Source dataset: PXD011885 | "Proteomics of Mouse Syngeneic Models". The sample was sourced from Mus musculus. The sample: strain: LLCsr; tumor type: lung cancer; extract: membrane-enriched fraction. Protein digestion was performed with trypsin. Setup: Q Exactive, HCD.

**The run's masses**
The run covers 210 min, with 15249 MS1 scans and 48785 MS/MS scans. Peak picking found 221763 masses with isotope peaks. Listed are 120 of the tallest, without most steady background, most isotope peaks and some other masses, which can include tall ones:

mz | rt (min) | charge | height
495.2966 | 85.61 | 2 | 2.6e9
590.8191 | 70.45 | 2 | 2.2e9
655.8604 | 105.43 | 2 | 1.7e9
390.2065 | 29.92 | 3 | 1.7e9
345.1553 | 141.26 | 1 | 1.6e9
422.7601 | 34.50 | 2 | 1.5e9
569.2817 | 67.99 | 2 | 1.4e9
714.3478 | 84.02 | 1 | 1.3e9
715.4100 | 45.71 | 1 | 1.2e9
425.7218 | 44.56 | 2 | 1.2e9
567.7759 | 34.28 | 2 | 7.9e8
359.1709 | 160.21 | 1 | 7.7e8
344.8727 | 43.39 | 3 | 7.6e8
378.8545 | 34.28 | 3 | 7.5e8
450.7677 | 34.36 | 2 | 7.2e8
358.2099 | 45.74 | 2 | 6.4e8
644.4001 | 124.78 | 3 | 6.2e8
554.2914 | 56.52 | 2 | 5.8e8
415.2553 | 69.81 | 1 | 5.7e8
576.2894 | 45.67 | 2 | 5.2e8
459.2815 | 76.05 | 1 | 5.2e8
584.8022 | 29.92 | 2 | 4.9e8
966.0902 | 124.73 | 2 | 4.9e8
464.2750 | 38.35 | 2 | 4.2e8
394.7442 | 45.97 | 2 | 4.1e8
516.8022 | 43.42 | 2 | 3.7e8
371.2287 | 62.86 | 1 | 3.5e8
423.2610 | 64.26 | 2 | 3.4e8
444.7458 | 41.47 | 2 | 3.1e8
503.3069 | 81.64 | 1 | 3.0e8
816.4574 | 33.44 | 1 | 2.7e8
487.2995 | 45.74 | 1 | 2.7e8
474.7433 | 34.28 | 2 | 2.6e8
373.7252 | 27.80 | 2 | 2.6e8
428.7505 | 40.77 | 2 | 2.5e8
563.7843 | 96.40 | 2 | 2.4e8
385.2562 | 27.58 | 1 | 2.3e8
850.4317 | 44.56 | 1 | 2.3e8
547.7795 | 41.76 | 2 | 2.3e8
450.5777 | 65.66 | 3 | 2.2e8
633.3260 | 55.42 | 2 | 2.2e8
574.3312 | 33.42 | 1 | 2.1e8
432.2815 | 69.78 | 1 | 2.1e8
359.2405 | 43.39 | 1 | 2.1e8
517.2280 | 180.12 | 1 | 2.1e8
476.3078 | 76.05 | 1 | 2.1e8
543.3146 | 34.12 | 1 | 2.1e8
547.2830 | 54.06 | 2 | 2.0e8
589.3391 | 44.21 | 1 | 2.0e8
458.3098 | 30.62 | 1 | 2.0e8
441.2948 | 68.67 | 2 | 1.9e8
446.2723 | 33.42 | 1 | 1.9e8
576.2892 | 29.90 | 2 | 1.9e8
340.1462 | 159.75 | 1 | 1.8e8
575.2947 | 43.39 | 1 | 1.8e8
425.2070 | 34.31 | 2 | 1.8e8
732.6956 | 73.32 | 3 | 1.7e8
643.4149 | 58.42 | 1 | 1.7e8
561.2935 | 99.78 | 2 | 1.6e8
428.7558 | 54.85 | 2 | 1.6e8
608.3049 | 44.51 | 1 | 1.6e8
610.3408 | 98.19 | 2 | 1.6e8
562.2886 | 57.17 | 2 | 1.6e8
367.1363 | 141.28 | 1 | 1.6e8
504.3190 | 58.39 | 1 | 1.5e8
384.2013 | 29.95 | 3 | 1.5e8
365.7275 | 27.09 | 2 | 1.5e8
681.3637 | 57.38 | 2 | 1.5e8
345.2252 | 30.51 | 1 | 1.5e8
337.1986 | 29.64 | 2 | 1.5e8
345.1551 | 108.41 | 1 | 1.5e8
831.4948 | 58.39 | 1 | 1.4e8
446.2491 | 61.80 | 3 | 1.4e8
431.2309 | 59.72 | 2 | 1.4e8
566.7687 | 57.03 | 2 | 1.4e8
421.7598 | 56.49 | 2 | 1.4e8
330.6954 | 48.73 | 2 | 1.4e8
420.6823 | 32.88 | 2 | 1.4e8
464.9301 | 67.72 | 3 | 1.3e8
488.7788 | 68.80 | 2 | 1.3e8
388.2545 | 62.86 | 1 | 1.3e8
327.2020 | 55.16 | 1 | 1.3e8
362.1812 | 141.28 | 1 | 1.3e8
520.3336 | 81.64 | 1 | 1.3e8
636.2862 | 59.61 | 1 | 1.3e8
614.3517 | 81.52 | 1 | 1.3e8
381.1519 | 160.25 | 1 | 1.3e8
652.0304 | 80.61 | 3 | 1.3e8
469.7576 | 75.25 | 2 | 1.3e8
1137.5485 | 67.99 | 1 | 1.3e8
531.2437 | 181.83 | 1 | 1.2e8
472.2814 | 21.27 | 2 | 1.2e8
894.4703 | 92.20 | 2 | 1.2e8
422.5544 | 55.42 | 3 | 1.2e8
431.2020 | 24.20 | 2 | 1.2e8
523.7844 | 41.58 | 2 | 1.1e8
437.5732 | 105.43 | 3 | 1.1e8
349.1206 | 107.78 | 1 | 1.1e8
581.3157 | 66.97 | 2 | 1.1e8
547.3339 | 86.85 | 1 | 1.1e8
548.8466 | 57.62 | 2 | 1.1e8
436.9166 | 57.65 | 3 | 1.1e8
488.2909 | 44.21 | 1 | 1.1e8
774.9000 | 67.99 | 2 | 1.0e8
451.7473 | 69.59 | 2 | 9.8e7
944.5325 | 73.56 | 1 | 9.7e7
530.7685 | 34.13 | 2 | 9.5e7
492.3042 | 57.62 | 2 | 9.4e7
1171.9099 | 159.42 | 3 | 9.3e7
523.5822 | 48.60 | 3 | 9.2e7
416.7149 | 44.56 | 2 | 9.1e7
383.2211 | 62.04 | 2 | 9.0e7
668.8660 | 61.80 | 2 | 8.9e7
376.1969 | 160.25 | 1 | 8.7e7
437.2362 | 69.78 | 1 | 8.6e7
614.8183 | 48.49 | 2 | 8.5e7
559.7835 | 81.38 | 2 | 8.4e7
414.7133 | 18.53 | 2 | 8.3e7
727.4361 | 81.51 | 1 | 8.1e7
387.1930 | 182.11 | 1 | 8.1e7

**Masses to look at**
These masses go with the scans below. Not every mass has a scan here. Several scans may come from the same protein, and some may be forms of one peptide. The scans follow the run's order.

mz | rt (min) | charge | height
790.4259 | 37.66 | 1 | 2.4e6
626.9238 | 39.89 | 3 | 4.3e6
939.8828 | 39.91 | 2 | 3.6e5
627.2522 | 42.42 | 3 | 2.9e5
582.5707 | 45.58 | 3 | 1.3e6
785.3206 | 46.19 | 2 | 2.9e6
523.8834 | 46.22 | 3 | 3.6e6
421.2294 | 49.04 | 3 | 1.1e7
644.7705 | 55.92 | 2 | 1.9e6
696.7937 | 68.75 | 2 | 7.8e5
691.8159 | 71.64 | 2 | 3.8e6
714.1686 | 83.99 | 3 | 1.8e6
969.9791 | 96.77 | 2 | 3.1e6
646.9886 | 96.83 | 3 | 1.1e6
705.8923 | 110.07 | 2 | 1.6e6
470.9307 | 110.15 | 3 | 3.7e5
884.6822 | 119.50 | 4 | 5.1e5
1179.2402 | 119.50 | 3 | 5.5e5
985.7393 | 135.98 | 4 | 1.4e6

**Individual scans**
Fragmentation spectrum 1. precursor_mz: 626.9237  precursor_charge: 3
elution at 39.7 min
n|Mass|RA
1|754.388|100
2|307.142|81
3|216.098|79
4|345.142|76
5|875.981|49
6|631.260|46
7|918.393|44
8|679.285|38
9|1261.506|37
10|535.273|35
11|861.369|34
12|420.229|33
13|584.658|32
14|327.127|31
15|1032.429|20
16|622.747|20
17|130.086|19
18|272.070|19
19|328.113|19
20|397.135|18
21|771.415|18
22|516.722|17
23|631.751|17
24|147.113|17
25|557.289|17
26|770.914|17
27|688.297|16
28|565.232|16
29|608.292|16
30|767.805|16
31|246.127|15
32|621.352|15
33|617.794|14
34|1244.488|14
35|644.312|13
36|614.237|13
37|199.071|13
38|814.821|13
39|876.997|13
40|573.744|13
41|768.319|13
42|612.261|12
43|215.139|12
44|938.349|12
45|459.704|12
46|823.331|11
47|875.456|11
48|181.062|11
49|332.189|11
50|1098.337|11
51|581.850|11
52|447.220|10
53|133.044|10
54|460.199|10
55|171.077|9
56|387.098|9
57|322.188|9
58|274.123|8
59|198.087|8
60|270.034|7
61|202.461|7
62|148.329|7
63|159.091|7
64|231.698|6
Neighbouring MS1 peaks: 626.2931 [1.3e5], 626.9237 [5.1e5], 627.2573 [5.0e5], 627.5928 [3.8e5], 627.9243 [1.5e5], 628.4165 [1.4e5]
Likeliest peptide: TNEC[+57.0215]LDNNGGC[+57.0215]SHIC[+57.0215]K (prob. 99%)
From: Low-density lipoprotein receptor (Ldlr, P35951)
What each peak is:
y1-NH3+: 130.09
imm(C(cam)): 133.04
y1+: 147.11
b2-H2O+: 198.09
b2-NH3+: 199.07
b2+: 216.10
int C[+57.0215]L-CO: 246.13
int C[+57.0215]L: 274.12
y2+: 307.14
b3-H2O+: 327.13
b3-NH3+: 328.11
b3+: 345.14
y3+: 420.23
y8++: 459.70
y9++: 516.72
y4+: 557.29
y10-NH3++: 565.23
y10++: 573.74
y11-NH3++: 622.75
y11++: 631.26
y5+: 644.31
y12-NH3++: 679.29
y13++: 767.81
y14-H2O++: 823.33
y7+: 861.37
y8+: 918.39
y9+: 1032.43
y11-NH3+: 1244.49
y11+: 1261.51

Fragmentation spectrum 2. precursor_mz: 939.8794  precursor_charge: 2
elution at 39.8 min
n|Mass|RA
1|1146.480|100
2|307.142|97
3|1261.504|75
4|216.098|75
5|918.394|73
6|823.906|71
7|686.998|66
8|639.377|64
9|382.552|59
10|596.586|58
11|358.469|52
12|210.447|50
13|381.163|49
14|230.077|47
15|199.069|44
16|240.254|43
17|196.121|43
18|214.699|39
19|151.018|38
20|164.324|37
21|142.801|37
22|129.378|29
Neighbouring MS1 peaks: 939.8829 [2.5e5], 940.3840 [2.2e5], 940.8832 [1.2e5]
Same neutral mass as scan 1, in a different charge state and at about the same time. The peaks in common include that scan's b2+, y2+, y8+ and y11+.
Likeliest peptide: TNEC[+57.0215]LDNNGGC[+57.0215]SHIC[+57.0215]K (prob. 90%)
From: Low-density lipoprotein receptor (Ldlr, P35951)
What each peak is:
b2-NH3+: 199.07
b2+: 216.10
y2+: 307.14
y8+: 918.39
y10+: 1146.48
y11+: 1261.50

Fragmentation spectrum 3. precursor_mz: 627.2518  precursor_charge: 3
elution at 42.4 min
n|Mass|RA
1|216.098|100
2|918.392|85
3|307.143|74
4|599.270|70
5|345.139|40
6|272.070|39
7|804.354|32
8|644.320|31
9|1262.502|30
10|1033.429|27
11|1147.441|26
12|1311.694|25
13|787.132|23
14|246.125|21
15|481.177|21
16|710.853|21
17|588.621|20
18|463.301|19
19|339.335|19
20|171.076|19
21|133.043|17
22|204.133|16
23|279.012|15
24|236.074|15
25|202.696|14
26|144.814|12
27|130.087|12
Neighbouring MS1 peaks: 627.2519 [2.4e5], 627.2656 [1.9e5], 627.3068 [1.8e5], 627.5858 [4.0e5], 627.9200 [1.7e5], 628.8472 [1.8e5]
Relative to scan 1, this peptide measures about 0.98 Da heavier. The peaks in common include scan 1's b2+, b3+, y2+, y5+ and y8+. Moved by the same mass: scan 1's y9+ to 1033.43, y11+ to 1262.50.
Likeliest peptide: TNEC[+57.0215]LDNN[+0.9840]GGC[+57.0215]SHIC[+57.0215]K (prob. 95%)
From: Low-density lipoprotein receptor (Ldlr, P35951)
What each peak is:
y1-NH3+: 130.09
imm(C(cam)): 133.04
b2+: 216.10
y2+: 307.14
b3+: 345.14
y5+: 644.32
y6+: 804.35
y8+: 918.39
y9+: 1033.43
y10+: 1147.44
y11+: 1262.50

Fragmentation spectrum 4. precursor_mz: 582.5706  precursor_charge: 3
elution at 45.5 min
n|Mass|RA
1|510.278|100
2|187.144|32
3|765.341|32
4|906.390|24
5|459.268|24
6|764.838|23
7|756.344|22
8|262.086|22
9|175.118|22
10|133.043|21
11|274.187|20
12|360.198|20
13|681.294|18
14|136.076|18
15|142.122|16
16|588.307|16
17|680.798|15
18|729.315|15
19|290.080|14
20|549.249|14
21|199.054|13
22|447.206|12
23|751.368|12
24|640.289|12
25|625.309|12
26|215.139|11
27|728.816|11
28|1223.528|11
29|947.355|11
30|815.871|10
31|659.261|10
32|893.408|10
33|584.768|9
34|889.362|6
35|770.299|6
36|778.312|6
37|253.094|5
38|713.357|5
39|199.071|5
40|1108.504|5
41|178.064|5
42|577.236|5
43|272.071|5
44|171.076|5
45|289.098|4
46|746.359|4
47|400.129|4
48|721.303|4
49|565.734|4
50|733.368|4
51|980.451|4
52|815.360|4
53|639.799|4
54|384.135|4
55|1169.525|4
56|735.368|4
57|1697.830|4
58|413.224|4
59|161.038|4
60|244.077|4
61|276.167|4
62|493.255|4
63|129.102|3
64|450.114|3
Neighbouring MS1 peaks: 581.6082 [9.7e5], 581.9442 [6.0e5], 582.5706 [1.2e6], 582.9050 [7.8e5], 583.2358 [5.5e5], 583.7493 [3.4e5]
Likeliest peptide: C[+57.0215]EC[+57.0215]QAGFHMDPHTR (prob. 99%)
From: Low-density lipoprotein receptor (Ldlr, P35951)
What each peak is:
a1+: 133.04
y1+: 175.12
a2+: 262.09
b2-H2O+: 272.07
y2+: 276.17
b2+: 290.08
int HMD: 384.14
y3+: 413.22
y7++: 447.21
b3+: 450.11
y4-NH3+: 493.26
y4+: 510.28
y9++: 549.25
y10++: 584.77
y5+: 625.31
y11-H2O++: 639.80
y11-NH3++: 640.29
y12++: 728.82
y12++ isotope: 729.32
y6+: 756.34
y7+: 893.41
Probable co-eluting peptide: ITPAHDQNDYEVGQR, 3+, precursor 581.61. Ions: b2+ 215.14, y3+ 360.20, y4+ 459.27, y5+ 588.31, y9+ 1108.50, y10+ 1223.53

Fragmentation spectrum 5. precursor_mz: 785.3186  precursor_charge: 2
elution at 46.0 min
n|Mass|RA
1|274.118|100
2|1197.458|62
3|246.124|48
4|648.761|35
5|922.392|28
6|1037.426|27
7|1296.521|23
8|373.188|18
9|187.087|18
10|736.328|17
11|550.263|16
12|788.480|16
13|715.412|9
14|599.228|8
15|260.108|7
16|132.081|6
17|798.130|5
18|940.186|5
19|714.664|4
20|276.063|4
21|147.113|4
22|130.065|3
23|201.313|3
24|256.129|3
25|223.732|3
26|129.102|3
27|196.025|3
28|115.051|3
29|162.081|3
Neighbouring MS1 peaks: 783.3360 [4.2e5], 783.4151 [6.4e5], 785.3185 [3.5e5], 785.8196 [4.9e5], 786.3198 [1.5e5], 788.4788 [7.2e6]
Likeliest peptide: SWVC[+57.0215]DGEADC[+57.0215]KDK (prob. 99%)
From: Low-density lipoprotein receptor (Ldlr, P35951)
What each peak is:
y1-H2O+: 129.10
y1+: 147.11
a2+: 246.12
int VC[+57.0215]: 260.11
b2+: 274.12
int C[+57.0215]D: 276.06
b3+: 373.19
y4+: 550.26
y10++: 599.23
y11++: 648.76
y6+: 736.33
y8+: 922.39
y9+: 1037.43
y10+: 1197.46
y11+: 1296.52

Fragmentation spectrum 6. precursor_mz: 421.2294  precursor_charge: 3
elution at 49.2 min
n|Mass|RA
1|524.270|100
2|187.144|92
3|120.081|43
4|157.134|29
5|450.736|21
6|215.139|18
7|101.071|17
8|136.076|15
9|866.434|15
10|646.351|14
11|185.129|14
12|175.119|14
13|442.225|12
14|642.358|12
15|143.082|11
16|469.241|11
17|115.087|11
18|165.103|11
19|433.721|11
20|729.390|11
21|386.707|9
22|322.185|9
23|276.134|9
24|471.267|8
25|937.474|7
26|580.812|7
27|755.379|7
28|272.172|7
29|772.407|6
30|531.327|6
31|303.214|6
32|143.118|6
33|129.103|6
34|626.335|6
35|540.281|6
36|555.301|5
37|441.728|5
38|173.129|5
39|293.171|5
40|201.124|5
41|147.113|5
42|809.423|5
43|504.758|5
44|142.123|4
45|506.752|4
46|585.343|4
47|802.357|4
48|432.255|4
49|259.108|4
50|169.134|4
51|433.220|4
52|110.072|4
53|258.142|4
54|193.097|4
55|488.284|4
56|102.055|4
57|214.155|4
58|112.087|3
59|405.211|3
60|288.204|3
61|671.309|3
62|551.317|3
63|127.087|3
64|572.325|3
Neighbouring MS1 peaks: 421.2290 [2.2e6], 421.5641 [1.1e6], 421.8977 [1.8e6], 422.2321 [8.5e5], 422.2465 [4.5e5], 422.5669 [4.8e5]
Likeliest peptide: TLFQEAGSRPR (prob. 99%)
From: Low-density lipoprotein receptor (Ldlr, P35951)
What each peak is:
imm(Q): 101.07
imm(E): 102.06
imm(R-NH3): 112.09
imm(F): 120.08
y1+: 175.12
a2+: 187.14
b2+: 215.14
y2+: 272.17
int FQ: 276.13
y6++: 322.19
y7++: 386.71
y8-H2O++: 441.73
y8-NH3++: 442.23
y8++: 450.74
y9++: 524.27
y5-NH3+: 555.30
y5+: 572.33
y10++: 580.81
y6-NH3+: 626.34
y7-NH3+: 755.38
y7+: 772.41
Probable co-eluting peptide: LSGPAELR, 2+, precursor 421.74. Ions: b2+ 201.12, b3+ 258.14, y2+ 288.20, y4+ 488.28, y6+ 642.36, y7+ 729.39

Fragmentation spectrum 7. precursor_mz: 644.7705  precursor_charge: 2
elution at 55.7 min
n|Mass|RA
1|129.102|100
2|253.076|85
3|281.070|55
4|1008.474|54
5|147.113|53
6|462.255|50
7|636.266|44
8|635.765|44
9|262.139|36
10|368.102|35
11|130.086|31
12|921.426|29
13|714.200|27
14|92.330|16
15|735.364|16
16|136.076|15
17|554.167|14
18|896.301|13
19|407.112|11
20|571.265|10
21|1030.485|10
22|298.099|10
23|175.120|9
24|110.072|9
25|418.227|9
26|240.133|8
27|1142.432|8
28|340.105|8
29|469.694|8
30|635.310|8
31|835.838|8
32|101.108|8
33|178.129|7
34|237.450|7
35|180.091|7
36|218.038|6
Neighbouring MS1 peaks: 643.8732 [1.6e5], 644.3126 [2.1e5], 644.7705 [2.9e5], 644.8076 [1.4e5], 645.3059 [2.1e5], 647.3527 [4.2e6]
Likeliest peptide: C[+39.9949]HSGEC[+57.0215]ISLDK (prob. 75%)
From: Low-density lipoprotein receptor (Ldlr, P35951), if the peptide is right
What each peak is:
imm(K): 101.11
imm(H): 110.07
y1-H2O+: 129.10
y1-NH3+: 130.09
y1+: 147.11
a2+: 253.08
y2+: 262.14
b2+: 281.07
a3+: 340.11
b3+: 368.10
b4-H2O+: 407.11
y4+: 462.26
b5+: 554.17
parent-H2O++: 635.77
parent-H2O++ isotope: 636.27
b6+: 714.20
y6+: 735.36
b8-H2O+: 896.30
y8+: 921.43
y9+: 1008.47
b10+: 1142.43

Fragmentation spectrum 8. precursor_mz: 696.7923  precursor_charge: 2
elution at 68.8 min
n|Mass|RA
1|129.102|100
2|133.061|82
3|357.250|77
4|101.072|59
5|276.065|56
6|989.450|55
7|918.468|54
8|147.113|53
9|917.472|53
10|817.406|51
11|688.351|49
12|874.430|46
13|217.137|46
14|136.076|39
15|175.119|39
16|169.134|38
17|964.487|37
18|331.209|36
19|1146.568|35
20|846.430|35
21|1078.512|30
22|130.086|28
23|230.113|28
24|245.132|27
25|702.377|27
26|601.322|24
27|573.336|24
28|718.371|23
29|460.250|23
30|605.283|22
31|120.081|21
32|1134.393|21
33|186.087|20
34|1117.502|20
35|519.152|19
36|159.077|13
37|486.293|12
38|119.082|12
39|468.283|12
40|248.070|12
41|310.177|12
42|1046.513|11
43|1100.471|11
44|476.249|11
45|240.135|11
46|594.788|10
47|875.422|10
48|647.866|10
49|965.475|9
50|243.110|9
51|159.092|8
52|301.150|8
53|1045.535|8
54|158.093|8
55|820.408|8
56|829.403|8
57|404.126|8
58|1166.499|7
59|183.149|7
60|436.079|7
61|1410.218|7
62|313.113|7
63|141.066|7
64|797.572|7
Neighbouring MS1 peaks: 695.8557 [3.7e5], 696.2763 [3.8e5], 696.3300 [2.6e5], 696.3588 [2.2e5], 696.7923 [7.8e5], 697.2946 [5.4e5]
Likeliest peptide: DC[+57.0215]QDWSDEPIK (prob. 99%)
From: Low-density lipoprotein receptor (Ldlr, P35951)
What each peak is:
imm(Q): 101.07
y1-H2O+: 129.10
y1-NH3+: 130.09
y1+: 147.11
imm(W): 159.09
a2+: 248.07
b2+: 276.07
y3+: 357.25
b3+: 404.13
y4-H2O+: 468.28
y4+: 486.29
b4+: 519.15
y5+: 601.32
y6+: 688.35
y7+: 874.43
y8+: 989.45

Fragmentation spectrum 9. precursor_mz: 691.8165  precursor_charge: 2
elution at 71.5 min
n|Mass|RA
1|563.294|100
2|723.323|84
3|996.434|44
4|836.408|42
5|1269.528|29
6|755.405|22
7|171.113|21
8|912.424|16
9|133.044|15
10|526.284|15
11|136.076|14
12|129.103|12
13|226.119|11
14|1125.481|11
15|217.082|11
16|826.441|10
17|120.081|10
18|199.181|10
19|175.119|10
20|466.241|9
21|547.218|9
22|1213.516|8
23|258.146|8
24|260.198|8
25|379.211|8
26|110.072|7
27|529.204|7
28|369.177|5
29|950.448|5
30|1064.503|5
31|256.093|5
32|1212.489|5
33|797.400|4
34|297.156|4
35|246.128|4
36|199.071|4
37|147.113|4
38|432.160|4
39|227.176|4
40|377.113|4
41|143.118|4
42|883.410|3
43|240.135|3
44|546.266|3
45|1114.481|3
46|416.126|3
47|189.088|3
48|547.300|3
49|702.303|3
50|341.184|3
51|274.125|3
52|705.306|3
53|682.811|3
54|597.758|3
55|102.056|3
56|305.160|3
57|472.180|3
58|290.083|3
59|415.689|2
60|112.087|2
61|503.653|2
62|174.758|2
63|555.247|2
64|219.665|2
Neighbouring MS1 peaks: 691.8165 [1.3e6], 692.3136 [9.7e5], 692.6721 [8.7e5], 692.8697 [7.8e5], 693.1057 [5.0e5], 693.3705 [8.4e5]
Likeliest peptide: IGSEC[+57.0215]LC[+57.0215]PSGFR (prob. 99%)
From: Low-density lipoprotein receptor (Ldlr, P35951)
What each peak is:
imm(E): 102.06
imm(R-NH3): 112.09
imm(F): 120.08
imm(C(cam)): 133.04
a2+: 143.12
b2+: 171.11
y1+: 175.12
int SE-CO: 189.09
int SE-H2O: 199.07
int SE: 217.08
b3-H2O+: 240.14
b3+: 258.15
int EC[+57.0215]: 290.08
y2-NH3+: 305.16
b4-H2O+: 369.18
int SEC[+57.0215]: 377.11
y3+: 379.21
y4+: 466.24
b5-H2O+: 529.20
y5-NH3+: 546.27
b5+: 547.22
y5+: 563.29
y10-H2O++: 597.76
parent-H2O++: 682.81
y6-H2O+: 705.31
y6+: 723.32
y7+: 836.41
y8+: 996.43
y9+: 1125.48
y11+: 1269.53

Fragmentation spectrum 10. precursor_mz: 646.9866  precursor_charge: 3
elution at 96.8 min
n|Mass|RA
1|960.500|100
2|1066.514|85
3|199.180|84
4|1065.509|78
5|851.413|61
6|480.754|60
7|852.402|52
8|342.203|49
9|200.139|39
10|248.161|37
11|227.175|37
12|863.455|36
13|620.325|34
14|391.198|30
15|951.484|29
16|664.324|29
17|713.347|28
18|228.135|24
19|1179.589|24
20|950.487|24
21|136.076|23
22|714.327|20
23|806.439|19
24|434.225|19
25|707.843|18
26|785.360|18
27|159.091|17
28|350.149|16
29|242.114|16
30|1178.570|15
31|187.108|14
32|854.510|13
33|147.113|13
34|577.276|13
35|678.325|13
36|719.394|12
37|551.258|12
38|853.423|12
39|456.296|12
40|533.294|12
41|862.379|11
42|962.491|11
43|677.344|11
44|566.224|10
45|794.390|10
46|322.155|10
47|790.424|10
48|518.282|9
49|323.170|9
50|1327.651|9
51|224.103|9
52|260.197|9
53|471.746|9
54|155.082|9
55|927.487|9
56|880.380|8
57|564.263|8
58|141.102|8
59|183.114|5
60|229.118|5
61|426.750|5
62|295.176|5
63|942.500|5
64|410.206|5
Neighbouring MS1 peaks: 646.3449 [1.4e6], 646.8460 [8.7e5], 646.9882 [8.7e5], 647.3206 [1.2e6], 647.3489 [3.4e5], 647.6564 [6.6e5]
Likeliest peptide: NIYWTDSVPGSVSVADTK (prob. 99%)
From: Low-density lipoprotein receptor (Ldlr, P35951)
What each peak is:
imm(Y): 136.08
y1+: 147.11
imm(W): 159.09
a2+: 200.14
int PGS-H2O: 224.10
b2+: 228.14
int PGS: 242.11
y2+: 248.16
b3+: 391.20
y4+: 434.23
y10-H2O++: 471.75
y10++: 480.75
y5+: 533.29
int YWTD: 566.22
b4+: 577.28
y6+: 620.33
b5+: 678.33
y7+: 719.39
b7-H2O+: 862.38
y9+: 863.46
b7+: 880.38
y10+: 960.50
Probable co-eluting peptide: ILDVGFEEELK, 2+, precursor 646.34. Ions: b2+ 227.18, y2+ 260.20, b3+ 342.20, y4+ 518.28, y6+ 794.39, y7+ 851.41, y8+ 950.49, y9+ 1065.51

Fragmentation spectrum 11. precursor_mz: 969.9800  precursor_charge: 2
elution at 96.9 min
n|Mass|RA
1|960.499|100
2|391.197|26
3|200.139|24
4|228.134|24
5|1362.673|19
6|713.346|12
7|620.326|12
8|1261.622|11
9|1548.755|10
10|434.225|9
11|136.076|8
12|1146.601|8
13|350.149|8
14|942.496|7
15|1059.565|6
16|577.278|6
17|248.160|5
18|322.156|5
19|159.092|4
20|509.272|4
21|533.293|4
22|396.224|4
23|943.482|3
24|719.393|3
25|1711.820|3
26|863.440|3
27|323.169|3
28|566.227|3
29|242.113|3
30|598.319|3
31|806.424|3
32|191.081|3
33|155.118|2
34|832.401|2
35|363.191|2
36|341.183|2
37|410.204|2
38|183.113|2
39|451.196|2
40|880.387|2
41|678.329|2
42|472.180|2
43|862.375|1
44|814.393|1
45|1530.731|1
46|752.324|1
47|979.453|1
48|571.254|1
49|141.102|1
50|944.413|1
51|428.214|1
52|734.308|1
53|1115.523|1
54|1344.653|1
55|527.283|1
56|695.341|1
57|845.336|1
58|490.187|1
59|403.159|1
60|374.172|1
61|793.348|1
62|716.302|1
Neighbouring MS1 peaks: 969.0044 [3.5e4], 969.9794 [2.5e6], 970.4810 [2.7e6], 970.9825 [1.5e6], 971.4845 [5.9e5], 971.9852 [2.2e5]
The same neutral mass as scan 10, at another charge and at about the same time. The peaks in common include that scan's b7+, y2+, y4+, y5+, y6+, y7+, y9+ and y10+.
Likeliest peptide: NIYWTDSVPGSVSVADTK (prob. 99%)
From: Low-density lipoprotein receptor (Ldlr, P35951)
What each peak is:
imm(Y): 136.08
imm(W): 159.09
a2+: 200.14
b2+: 228.13
int PGS: 242.11
y2+: 248.16
int YW-CO: 322.16
int SVPG: 341.18
int YW: 350.15
y3+: 363.19
b3-NH3+: 374.17
b3+: 391.20
int WTD: 403.16
int PGSVS: 428.21
y4+: 434.23
int YWT: 451.20
int PGSVSV: 527.28
y5+: 533.29
int YWTD: 566.23
b4+: 577.28
y6+: 620.33
b5+: 678.33
y7+: 719.39
b6+: 793.35
y8+: 806.42
b7-H2O+: 862.38
y9+: 863.44
b7+: 880.39
y10-H2O+: 942.50
y10-NH3+: 943.48
y10+: 960.50
b8+: 979.45
y11+: 1059.57
b10-H2O+: 1115.52
y12+: 1146.60
y13+: 1261.62
y14-H2O+: 1344.65
y14+: 1362.67
y15-H2O+: 1530.73
y15+: 1548.76
y16+: 1711.82

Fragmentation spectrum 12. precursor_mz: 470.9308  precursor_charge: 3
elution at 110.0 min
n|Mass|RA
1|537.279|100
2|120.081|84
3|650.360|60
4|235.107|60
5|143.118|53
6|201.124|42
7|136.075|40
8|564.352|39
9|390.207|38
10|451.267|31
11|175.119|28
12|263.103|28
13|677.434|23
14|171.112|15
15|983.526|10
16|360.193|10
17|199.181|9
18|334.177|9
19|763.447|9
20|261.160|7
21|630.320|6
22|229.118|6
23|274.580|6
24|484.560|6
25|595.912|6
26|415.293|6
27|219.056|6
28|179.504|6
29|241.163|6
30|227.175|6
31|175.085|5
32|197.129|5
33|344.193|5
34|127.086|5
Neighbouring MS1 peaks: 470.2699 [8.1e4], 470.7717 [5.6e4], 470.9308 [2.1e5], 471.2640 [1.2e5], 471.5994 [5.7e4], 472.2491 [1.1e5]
Likeliest peptide: AVGSIGYLLFTNR (prob. 99%)
From: Low-density lipoprotein receptor (Ldlr, P35951)
What each peak is:
imm(F): 120.08
imm(Y): 136.08
a2+: 143.12
b2+: 171.11
y1+: 175.12
int LL-CO: 199.18
int SI: 201.12
int LL: 227.18
int LF: 261.16
int IGY: 334.18
y3+: 390.21
y4+: 537.28
b7-H2O+: 630.32
y5+: 650.36
y6+: 763.45
y8+: 983.53

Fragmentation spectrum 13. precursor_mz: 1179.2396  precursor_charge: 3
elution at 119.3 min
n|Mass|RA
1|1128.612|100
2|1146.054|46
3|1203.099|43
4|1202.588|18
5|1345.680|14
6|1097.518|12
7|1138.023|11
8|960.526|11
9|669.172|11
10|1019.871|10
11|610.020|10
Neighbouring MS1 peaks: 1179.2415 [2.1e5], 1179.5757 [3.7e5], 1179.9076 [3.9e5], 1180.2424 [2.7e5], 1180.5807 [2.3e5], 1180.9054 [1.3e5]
Likeliest peptide: GVNWC[+57.0215]ETTALLPNGGC[+57.0215]QYLC[+57.0215]LPAPQIGPHSPK (prob. 60%)
From: Low-density lipoprotein receptor (Ldlr, P35951), if the peptide is right
What each peak is:
y9+: 960.53
y20++: 1097.52
y11+: 1128.61
y21++: 1146.05
y22++: 1202.59
y22++ isotope: 1203.10

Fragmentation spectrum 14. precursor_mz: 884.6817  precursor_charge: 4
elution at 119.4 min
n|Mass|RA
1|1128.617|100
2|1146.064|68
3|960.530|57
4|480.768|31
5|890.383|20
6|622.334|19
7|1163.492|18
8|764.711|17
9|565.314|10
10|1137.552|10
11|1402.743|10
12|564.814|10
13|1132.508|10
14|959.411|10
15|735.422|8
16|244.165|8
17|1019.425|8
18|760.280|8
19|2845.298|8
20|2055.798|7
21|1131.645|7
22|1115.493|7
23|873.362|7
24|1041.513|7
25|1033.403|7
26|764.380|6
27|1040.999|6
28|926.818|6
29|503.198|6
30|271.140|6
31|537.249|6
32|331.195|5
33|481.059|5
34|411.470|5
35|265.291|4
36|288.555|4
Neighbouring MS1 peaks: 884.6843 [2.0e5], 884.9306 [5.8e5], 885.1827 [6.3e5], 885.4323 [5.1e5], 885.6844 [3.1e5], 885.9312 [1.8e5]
Likeliest peptide: GVNWC[+57.0215]ETTALLPNGGC[+57.0215]QYLC[+57.0215]LPAPQIGPHSPK (prob. 90%)
From: Low-density lipoprotein receptor (Ldlr, P35951)
What each peak is:
y2+: 244.17
b3+: 271.14
y3+: 331.20
y9++: 480.77
y11++: 564.81
y5+: 565.31
y6+: 622.33
y7+: 735.42
y21+++: 764.38
y9+: 960.53
b9+: 1019.43
b10-NH3+: 1115.49
y11+: 1128.62
b10+: 1132.51
y21-NH3++: 1137.55
y21++: 1146.06

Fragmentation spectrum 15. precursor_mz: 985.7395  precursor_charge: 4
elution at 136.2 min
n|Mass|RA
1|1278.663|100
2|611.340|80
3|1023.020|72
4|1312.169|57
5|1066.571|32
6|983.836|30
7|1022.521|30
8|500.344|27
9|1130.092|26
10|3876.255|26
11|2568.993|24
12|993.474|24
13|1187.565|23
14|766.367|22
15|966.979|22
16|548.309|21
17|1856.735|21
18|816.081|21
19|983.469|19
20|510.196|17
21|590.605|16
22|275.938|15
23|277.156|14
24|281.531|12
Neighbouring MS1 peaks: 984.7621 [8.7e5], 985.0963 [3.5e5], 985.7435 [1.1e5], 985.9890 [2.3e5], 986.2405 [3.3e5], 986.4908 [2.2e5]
Likeliest peptide: IYSALMDQAPNLSYDTIISEDLHAPDGLAVDWIHR (prob. 60%)
From: Low-density lipoprotein receptor (Ldlr, P35951), if the peptide is right
What each peak is:
b2+: 277.16
b5+: 548.31
y4+: 611.34
b9+: 993.47
y18++: 1022.52
y9+: 1066.57
y11+: 1278.66

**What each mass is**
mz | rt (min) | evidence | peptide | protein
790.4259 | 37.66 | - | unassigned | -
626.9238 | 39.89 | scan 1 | TNEC[+57.0215]LDNNGGC[+57.0215]SHIC[+57.0215]K | Ldlr
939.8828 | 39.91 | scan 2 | TNEC[+57.0215]LDNNGGC[+57.0215]SHIC[+57.0215]K | Ldlr
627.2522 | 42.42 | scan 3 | TNEC[+57.0215]LDNN[+0.9840]GGC[+57.0215]SHIC[+57.0215]K | Ldlr
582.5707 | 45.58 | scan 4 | C[+57.0215]EC[+57.0215]QAGFHMDPHTR | Ldlr
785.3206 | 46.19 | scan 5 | SWVC[+57.0215]DGEADC[+57.0215]KDK | Ldlr
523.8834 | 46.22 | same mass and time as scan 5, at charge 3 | SWVC[+57.0215]DGEADC[+57.0215]KDK | Ldlr
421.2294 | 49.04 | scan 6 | TLFQEAGSRPR | Ldlr
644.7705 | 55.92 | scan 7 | C[+39.9949]HSGEC[+57.0215]ISLDK (uncertain) | Ldlr, if the peptide is right
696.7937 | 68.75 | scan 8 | DC[+57.0215]QDWSDEPIK | Ldlr
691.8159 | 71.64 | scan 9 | IGSEC[+57.0215]LC[+57.0215]PSGFR | Ldlr
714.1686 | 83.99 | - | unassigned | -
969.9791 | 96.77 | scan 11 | NIYWTDSVPGSVSVADTK | Ldlr
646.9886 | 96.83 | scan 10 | NIYWTDSVPGSVSVADTK | Ldlr
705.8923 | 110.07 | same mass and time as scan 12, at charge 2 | AVGSIGYLLFTNR | Ldlr
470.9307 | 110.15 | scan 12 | AVGSIGYLLFTNR | Ldlr
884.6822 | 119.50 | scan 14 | GVNWC[+57.0215]ETTALLPNGGC[+57.0215]QYLC[+57.0215]LPAPQIGPHSPK | Ldlr
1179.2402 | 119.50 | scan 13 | GVNWC[+57.0215]ETTALLPNGGC[+57.0215]QYLC[+57.0215]LPAPQIGPHSPK (uncertain) | Ldlr, if the peptide is right
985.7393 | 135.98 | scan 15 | IYSALMDQAPNLSYDTIISEDLHAPDGLAVDWIHR (uncertain) | Ldlr, if the peptide is right

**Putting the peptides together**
- Scans 1, 2, 3, 4, 5, 6, 8, 9, 10, 11, 12 and 14: 9 peptides of Low-density lipoprotein receptor (Ldlr, P35951). These scans cover residues 214-226, 302-312, 316-331, 335-346, 378-391, 395-407, 487-504, 510-520 and 663-694 of its 862 residues. Scans 7, 13 and 15 may belong here too.